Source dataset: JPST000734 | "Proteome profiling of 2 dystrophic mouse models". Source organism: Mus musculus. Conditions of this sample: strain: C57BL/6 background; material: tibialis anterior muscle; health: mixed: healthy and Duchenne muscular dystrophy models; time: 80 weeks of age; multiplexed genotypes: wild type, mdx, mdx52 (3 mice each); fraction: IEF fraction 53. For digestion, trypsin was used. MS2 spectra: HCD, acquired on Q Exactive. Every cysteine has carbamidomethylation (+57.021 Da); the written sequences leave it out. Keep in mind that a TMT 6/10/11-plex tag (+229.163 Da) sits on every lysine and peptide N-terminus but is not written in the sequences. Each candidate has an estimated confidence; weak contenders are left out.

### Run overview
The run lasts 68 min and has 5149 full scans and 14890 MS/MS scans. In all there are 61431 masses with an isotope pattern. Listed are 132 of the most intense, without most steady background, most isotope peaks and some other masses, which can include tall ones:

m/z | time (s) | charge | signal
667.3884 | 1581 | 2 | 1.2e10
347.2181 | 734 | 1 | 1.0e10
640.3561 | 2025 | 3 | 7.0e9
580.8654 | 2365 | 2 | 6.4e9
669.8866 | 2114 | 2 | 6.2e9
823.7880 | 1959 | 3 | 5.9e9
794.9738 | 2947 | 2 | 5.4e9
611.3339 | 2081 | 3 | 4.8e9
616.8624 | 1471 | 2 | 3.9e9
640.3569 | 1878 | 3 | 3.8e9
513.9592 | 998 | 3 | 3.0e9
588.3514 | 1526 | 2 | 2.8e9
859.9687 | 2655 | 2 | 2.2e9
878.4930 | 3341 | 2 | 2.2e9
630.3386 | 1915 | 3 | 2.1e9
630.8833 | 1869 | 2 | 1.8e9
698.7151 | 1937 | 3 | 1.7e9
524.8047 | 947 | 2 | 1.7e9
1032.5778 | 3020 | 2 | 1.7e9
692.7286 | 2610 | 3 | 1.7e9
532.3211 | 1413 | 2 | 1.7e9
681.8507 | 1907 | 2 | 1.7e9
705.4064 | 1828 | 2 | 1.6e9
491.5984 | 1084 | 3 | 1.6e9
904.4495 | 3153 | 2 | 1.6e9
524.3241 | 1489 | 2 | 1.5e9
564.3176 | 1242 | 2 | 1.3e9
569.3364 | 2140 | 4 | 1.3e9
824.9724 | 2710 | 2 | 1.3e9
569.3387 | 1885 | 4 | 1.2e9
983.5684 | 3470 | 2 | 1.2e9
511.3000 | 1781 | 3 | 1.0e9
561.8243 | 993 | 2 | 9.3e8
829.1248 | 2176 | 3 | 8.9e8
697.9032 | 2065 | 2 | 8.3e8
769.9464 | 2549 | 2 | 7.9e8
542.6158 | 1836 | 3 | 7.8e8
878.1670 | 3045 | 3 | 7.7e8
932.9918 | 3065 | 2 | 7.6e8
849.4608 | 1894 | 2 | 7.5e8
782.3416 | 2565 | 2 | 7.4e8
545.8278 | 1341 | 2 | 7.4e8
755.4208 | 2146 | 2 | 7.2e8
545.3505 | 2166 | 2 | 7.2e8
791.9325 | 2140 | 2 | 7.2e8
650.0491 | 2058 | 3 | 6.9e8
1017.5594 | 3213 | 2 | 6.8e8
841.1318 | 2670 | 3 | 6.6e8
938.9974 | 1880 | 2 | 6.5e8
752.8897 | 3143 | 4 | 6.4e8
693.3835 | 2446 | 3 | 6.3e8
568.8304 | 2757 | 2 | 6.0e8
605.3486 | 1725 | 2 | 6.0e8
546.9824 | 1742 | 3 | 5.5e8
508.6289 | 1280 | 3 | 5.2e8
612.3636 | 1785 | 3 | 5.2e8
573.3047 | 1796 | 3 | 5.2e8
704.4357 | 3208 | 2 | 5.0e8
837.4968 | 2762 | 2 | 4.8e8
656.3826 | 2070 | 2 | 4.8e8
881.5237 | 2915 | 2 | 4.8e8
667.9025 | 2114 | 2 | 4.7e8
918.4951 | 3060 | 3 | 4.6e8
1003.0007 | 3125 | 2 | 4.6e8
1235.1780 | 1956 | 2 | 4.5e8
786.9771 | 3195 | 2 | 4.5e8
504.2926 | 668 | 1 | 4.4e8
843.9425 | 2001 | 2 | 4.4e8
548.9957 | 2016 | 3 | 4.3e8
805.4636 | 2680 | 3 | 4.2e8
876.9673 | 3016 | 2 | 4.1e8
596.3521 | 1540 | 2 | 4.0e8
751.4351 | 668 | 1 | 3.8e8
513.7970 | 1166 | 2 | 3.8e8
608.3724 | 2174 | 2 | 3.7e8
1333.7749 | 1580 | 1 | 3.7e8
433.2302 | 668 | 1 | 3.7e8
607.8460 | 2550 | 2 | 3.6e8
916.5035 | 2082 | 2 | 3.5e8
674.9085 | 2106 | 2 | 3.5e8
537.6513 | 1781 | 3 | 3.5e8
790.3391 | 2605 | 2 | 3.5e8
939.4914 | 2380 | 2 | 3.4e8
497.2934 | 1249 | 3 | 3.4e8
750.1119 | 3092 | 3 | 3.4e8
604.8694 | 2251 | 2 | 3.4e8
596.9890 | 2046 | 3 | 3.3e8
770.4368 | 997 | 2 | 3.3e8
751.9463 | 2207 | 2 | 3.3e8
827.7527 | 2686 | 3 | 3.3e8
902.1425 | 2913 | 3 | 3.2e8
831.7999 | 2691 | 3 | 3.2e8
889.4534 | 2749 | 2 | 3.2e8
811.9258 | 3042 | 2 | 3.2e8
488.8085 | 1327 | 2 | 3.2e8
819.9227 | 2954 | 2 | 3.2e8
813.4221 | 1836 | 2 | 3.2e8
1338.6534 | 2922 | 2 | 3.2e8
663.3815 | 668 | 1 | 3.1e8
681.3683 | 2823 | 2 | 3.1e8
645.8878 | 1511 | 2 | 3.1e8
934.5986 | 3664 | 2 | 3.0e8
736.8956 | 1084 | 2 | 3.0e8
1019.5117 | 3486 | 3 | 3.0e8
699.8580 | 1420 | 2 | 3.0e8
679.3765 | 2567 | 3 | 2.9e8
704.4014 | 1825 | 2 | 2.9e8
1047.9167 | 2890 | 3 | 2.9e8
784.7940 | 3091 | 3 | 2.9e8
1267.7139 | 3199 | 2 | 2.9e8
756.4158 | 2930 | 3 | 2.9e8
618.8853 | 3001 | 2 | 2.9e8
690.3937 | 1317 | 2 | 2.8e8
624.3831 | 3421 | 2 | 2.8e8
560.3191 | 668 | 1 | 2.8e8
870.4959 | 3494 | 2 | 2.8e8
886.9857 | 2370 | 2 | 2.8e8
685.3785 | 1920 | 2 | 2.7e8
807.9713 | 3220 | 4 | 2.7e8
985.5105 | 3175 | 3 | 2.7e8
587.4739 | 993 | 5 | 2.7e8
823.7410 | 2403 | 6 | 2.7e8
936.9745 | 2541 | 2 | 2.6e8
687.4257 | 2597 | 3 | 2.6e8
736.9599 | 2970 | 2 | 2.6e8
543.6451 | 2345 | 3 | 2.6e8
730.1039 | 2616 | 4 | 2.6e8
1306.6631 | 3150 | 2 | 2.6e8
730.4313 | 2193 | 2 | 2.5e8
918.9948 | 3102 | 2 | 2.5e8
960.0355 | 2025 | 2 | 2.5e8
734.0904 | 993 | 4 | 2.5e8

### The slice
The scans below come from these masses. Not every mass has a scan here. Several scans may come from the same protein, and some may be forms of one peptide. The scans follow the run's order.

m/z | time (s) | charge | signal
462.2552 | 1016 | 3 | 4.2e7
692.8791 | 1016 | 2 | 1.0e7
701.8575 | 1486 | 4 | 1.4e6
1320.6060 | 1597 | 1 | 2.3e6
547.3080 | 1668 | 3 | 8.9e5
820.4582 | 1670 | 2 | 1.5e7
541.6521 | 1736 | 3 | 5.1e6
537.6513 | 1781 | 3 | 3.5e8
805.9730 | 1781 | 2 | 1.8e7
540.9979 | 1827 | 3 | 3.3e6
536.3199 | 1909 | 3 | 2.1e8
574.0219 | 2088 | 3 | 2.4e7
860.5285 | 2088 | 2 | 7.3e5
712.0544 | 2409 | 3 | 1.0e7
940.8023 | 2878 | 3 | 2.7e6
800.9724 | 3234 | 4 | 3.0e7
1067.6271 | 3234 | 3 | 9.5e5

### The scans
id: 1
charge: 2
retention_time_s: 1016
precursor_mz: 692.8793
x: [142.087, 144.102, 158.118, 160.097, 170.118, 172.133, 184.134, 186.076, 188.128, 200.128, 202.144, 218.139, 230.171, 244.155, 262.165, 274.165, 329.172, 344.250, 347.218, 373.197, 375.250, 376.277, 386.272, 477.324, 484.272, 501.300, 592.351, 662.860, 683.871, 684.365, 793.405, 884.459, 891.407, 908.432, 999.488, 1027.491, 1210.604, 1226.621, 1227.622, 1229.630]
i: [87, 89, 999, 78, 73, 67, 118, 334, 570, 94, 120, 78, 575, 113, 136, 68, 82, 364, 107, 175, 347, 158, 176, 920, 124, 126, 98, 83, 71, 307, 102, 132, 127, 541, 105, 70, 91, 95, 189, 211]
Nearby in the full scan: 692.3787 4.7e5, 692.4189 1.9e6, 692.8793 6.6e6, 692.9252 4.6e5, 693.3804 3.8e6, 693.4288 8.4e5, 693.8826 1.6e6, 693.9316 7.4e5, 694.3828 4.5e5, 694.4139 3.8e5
Proposed peptide: RDYEDTK [near certain]
Ion assignments:
m/z 477.324: y2
m/z 230.171: cleaved tag
m/z 908.432: b5
m/z 684.365: prec-NH3++
m/z 386.272: b1
m/z 376.277: y1
m/z 884.459: y5
m/z 891.407: b5-NH3
m/z 501.300: b2
m/z 484.272: b2-NH3
m/z 999.488: y6
m/z 793.405: b4
m/z 592.351: y3
m/z 683.871: prec-H2O++

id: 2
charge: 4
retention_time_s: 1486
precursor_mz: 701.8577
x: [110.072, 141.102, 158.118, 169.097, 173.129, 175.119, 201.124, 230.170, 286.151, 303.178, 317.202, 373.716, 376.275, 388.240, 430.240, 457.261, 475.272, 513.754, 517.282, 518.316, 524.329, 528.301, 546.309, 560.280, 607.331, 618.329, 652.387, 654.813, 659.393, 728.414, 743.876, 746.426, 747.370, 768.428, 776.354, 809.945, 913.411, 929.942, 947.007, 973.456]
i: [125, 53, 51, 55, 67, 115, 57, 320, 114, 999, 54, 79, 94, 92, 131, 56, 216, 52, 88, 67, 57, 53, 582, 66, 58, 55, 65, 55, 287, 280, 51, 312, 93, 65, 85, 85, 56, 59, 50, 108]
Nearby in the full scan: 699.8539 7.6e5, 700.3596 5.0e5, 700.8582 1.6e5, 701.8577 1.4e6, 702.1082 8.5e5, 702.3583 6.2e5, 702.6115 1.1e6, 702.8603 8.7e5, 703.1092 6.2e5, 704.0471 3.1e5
Proposed peptide: SASALSISGGEEKSEHSEAADQR [near certain]
Ion assignments:
m/z 303.178: y2
m/z 546.309: b4
m/z 230.170: cleaved tag
m/z 746.426: b6
m/z 659.393: b5
m/z 728.414: b6-H2O
m/z 475.272: b3
m/z 110.072: imm(H)
m/z 175.119: y1
m/z 286.151: y2-NH3
m/z 973.456: y16++
m/z 388.240: b2
m/z 776.354: y7
m/z 518.316: a4
m/z 173.129: int. LS-CO
m/z 560.280: y5
m/z 929.942: y15++
m/z 201.124: int. LS
m/z 457.261: b3-H2O
m/z 913.411: y8
m/z 317.202: b1
m/z 528.301: b4-H2O
m/z 743.876: y11++

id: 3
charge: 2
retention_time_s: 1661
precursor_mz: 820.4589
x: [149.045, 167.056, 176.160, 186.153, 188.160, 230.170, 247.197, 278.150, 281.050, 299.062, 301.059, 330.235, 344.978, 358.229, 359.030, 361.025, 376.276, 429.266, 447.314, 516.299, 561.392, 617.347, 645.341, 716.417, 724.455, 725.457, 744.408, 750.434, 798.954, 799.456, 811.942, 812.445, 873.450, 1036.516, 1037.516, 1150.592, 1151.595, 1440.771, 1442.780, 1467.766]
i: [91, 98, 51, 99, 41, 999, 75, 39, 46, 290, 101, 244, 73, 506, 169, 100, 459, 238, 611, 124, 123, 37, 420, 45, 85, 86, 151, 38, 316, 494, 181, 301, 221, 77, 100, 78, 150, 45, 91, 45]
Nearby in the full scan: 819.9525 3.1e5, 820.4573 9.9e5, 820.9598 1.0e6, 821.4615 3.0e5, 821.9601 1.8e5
Proposed peptide: QASEVEYRAK picked at isotope +1 [very likely]
Ion assignments:
m/z 230.170: cleaved tag
m/z 447.314: y2
m/z 358.229: b1
m/z 376.276: y1
m/z 645.341: b4
m/z 330.235: a1
m/z 429.266: b2
m/z 873.450: b6
m/z 744.408: b5
m/z 516.299: b3
m/z 1037.516: b7 13C
m/z 1036.516: b7
m/z 716.417: a5
m/z 617.347: a4

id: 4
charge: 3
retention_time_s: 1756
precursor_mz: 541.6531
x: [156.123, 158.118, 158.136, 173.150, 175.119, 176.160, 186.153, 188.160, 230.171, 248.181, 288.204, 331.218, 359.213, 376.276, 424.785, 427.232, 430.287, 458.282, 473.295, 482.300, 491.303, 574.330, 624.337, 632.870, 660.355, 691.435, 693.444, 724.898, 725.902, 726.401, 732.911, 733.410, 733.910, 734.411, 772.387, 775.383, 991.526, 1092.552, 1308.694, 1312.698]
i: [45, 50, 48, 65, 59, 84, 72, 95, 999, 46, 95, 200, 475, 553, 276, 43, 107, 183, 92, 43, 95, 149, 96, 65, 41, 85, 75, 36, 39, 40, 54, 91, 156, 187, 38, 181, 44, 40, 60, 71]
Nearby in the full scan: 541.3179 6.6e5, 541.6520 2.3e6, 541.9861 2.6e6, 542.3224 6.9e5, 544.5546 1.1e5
Proposed peptide: EVW(ox)DKDK [very likely]
Ion assignments:
m/z 230.171: cleaved tag
m/z 376.276: y1
m/z 359.213: b1
m/z 424.785: y3++
m/z 331.218: a1
m/z 458.282: b2
m/z 775.383: b4
m/z 574.330: y5-H2O++
m/z 430.287: a2
m/z 624.337: b6++
m/z 491.303: y2
m/z 473.295: y2-H2O
m/z 632.870: y6++
m/z 482.300: y4++
m/z 660.355: b3

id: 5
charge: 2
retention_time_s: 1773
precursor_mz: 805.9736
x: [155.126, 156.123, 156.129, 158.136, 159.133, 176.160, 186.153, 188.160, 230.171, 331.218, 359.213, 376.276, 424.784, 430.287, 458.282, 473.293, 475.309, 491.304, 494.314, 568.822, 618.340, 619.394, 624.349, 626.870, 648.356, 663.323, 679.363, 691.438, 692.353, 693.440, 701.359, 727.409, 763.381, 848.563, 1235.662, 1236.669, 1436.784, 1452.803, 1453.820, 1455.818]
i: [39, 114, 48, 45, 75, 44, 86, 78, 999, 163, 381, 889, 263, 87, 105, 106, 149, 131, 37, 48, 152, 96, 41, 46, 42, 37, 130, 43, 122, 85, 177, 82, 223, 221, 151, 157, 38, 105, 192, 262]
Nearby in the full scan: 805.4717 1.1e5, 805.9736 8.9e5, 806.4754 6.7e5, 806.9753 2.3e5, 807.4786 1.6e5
Compared with scan 4, the neutral mass is about 12.00 Da lighter. Shared peaks include scan 4's b1, b2, y1 and y2. Moved by the same mass, divided by the ion's charge: that scan's b3 to 648.356, b4 to 763.381, b6++ to 618.340, y6++ to 626.870.
Proposed peptide: EVW(kyn)DKDK [very likely]
Ion assignments:
m/z 230.171: cleaved tag
m/z 376.276: y1
m/z 359.213: b1
m/z 763.381: b4
m/z 848.563: y3
m/z 331.218: a1
m/z 1236.669: b6 13C
m/z 618.340: b6++
m/z 1235.662: b6
m/z 491.304: y2
m/z 473.293: y2-H2O
m/z 458.282: b2
m/z 430.287: a2
m/z 568.822: y5-NH3++
m/z 626.870: y6++
m/z 648.356: b3

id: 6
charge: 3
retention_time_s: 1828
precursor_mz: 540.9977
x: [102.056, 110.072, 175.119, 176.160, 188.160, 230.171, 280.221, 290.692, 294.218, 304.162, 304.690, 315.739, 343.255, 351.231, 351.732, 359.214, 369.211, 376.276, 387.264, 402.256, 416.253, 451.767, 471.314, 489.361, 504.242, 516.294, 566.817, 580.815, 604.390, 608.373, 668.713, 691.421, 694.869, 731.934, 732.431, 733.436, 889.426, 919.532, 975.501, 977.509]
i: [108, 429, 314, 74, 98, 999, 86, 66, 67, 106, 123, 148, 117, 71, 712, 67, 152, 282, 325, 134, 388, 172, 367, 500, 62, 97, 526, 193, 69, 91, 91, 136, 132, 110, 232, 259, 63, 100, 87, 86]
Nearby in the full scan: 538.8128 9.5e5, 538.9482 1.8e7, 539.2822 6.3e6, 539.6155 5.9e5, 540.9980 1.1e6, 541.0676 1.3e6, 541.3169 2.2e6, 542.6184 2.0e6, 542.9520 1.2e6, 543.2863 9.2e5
Proposed peptide: KDEVSDLK [near certain]
Ion assignments:
m/z 230.171: cleaved tag
m/z 351.732: b2++
m/z 566.817: b6++
m/z 489.361: y2
m/z 416.253: b3++
m/z 376.276: y1
m/z 691.421: y4
m/z 102.056: imm(E)
m/z 919.532: y6
m/z 604.390: y3
m/z 294.218: b1++

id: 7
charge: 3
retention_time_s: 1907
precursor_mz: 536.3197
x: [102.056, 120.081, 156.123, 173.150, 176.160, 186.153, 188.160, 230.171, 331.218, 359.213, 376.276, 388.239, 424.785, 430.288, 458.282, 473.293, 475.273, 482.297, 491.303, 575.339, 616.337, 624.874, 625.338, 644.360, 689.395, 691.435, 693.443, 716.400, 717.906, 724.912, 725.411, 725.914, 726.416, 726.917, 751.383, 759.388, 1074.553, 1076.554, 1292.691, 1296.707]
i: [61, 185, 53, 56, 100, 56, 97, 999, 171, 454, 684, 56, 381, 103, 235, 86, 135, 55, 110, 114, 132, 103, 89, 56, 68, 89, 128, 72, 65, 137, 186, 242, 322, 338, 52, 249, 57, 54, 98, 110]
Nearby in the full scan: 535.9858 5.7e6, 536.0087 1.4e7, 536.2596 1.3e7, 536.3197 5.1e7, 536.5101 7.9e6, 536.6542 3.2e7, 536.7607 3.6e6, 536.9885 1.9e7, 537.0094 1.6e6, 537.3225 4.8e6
Against scan 5, this peptide measures about 4.00 Da lighter. The peaks in common include that scan's b1, b2, y1 and y2. Shifted by that mass, divided by the ion's charge: scan 5's b3 to 644.360, b4 to 759.388, b6++ to 616.337, y6++ to 624.874.
Proposed peptide: EVWDKDK [near certain]
Ion assignments:
m/z 230.171: cleaved tag
m/z 376.276: y1
m/z 359.213: b1
m/z 424.785: y3++
m/z 759.388: b4
m/z 458.282: b2
m/z 331.218: a1
m/z 616.337: b6++
m/z 575.339: y5++
m/z 491.303: y2
m/z 624.874: y6++
m/z 430.288: a2
m/z 473.293: y2-H2O
m/z 102.056: imm(E)
m/z 644.360: b3
m/z 482.297: y4++

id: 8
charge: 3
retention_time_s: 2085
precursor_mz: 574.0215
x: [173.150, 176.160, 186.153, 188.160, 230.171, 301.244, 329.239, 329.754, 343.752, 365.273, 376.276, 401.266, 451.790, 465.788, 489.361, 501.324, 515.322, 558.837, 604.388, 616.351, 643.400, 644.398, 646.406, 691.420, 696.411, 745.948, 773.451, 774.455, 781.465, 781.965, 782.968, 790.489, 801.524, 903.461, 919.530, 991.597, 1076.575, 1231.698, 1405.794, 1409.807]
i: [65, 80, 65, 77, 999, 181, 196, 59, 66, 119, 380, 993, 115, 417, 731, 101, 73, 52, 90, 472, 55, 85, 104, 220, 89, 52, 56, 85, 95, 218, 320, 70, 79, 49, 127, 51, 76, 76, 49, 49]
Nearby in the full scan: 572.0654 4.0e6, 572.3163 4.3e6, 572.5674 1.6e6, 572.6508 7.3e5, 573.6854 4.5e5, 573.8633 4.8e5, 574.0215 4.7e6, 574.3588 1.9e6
Compared with scan 6, this peptide measures about 99.07 Da heavier. Shared peaks include scan 6's y1, y2, y3, y4 and y6. Shifted by that mass, divided by the ion's charge: that scan's b1++ to 343.752 (b2++ here), b2++ to 401.266 (b3++ here), b3++ to 465.788 (b4++ here), b6++ to 616.351 (b7++ here).
Proposed peptide: VKDEVSDLK [near certain]
Ion assignments:
m/z 230.171: cleaved tag
m/z 401.266: b3++
m/z 489.361: y2
m/z 616.351: b7++
m/z 465.788: b4++
m/z 376.276: y1
m/z 691.420: y4
m/z 329.239: b1
m/z 301.244: a1
m/z 919.530: y6
m/z 604.388: y3
m/z 696.411: y8++
m/z 801.524: b3
m/z 1231.698: b7
m/z 515.322: b5++
m/z 790.489: y5
m/z 343.752: b2++
m/z 558.837: b6++

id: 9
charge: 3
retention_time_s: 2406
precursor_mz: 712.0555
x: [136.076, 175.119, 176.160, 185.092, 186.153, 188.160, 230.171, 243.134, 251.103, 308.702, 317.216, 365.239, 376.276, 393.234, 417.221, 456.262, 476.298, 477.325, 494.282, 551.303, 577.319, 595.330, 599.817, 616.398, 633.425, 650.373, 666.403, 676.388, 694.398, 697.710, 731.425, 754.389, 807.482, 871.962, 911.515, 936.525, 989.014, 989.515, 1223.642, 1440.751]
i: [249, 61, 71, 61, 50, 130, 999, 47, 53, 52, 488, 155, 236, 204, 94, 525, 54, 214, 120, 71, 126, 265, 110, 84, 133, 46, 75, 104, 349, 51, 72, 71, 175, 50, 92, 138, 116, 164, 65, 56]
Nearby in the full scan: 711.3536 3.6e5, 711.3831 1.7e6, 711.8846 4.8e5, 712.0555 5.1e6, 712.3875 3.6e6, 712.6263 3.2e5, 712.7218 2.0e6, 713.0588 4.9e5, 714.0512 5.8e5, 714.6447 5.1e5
Proposed peptide: YTTVLETADYDRTK [near certain]
Ion assignments:
m/z 230.171: cleaved tag
m/z 456.262: y5++
m/z 317.216: y3++
m/z 694.398: b4
m/z 595.330: b3
m/z 136.076: imm(Y)
m/z 376.276: y1
m/z 477.325: y2
m/z 393.234: b1
m/z 807.482: b5
m/z 365.239: a1
m/z 936.525: b6
m/z 633.425: y3
m/z 577.319: b3-H2O
m/z 494.282: b2
m/z 599.817: y8++
m/z 676.388: b4-H2O
m/z 911.515: y5
m/z 616.398: y3-NH3
m/z 666.403: a4
m/z 731.425: y4-NH3
m/z 1223.642: b9
m/z 1440.751: y10
m/z 308.702: y3-NH3++
m/z 243.134: int. LE

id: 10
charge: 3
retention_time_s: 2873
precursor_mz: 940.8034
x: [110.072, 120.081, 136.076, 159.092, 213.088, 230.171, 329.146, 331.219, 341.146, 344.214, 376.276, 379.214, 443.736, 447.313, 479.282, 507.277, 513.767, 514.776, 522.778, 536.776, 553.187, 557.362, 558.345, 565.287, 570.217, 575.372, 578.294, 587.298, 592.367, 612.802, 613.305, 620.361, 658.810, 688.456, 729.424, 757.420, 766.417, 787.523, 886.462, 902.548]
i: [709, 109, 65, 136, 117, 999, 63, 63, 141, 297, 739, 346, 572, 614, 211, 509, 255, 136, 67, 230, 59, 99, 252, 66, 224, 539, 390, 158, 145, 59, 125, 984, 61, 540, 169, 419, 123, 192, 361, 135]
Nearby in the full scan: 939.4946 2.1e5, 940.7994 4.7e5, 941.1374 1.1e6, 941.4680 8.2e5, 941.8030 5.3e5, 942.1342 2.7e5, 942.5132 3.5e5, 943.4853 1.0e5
Proposed peptide: NYLHEWTCMPDQNDVIQAK [near certain]
Ion assignments:
m/z 230.171: cleaved tag
m/z 620.361: b3
m/z 376.276: y1
m/z 110.072: imm(H)
m/z 447.313: y2
m/z 443.736: b5++
m/z 688.456: y4
m/z 575.372: y3
m/z 507.277: b2
m/z 757.420: b4
m/z 578.294: b7-H2O++
m/z 886.462: b5
m/z 379.214: b4++
m/z 344.214: b1
m/z 558.345: y3-NH3
m/z 536.776: b6++
m/z 570.217: int. PDQND
m/z 479.282: a2
m/z 787.523: y5
m/z 729.424: a4
m/z 587.298: b7++
m/z 592.367: a3
m/z 341.146: int. PDQ
m/z 159.092: imm(W)
m/z 902.548: y6
m/z 213.088: int. PD
m/z 557.362: y3-H2O
m/z 136.076: imm(Y)
m/z 329.146: int. NDV

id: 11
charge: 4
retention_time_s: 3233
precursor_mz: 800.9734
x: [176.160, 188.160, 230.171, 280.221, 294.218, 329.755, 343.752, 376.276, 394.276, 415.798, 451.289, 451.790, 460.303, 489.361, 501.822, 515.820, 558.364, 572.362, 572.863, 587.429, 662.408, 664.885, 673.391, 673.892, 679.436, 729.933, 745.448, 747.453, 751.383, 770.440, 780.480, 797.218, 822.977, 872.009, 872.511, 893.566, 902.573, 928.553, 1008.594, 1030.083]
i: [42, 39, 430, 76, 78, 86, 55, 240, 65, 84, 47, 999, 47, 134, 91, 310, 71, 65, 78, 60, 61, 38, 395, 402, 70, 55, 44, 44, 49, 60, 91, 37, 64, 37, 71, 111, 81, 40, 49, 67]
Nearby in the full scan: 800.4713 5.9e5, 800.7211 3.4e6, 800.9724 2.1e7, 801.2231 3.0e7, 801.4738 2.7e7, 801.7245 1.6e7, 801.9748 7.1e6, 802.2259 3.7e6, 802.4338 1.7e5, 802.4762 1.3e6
Proposed peptide: KVTDQISDIVYKDDLTW(kyn)LK [very likely]
Ion assignments:
m/z 451.790: b4++
m/z 230.171: cleaved tag
m/z 673.892: b8++ 13C
m/z 673.391: b8++
m/z 515.820: b5++
m/z 376.276: y1
m/z 489.361: y2
m/z 893.566: y5
m/z 780.480: y4
m/z 902.573: b4
m/z 572.863: b6++ 13C
m/z 294.218: b1++
m/z 872.511: y10++ 13C
m/z 679.436: y3
m/z 572.362: b6++
m/z 394.276: b3++
m/z 662.408: y3-NH3
m/z 587.429: b1
m/z 343.752: b2++
m/z 729.933: b9++
m/z 751.383: int. YKDD
m/z 1008.594: y6
m/z 928.553: y11++
m/z 872.009: y10++

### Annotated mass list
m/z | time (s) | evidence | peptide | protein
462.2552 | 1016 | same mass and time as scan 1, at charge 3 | RDYEDTK | Neb
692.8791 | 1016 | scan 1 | RDYEDTK | Neb
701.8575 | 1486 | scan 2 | SASALSISGGEEKSEHSEAADQR | Neb
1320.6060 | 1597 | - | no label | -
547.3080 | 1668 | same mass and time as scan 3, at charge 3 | QASEVEYRAK picked at isotope +1 | Neb
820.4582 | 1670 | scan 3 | QASEVEYRAK picked at isotope +1 | Neb
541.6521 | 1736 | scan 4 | EVW(ox)DKDK | Neb
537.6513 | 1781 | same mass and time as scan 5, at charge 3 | EVW(kyn)DKDK | Neb
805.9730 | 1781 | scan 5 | EVW(kyn)DKDK | Neb
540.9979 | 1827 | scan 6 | KDEVSDLK | Neb
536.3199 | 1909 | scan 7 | EVWDKDK | Neb
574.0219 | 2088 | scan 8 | VKDEVSDLK | Neb
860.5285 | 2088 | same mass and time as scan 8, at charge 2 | VKDEVSDLK | Neb
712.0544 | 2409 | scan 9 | YTTVLETADYDRTK | Neb
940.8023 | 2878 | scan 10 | NYLHEWTCMPDQNDVIQAK | Neb
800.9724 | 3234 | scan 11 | KVTDQISDIVYKDDLTW(kyn)LK | Neb
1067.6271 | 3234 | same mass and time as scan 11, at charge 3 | KVTDQISDIVYKDDLTW(kyn)LK | Neb

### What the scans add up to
- Scans 1, 2, 3, 4, 5, 6, 7, 8, 9, 10 and 11: 9 peptides of Nebulin (Neb, A0A571BF58). These scans cover residues 4664-4670, 4807-4825, 5259-5265, 5404-5417, 5558-5576, 6262-6270, 6513-6522 and 7392-7414 of its 7523 residues.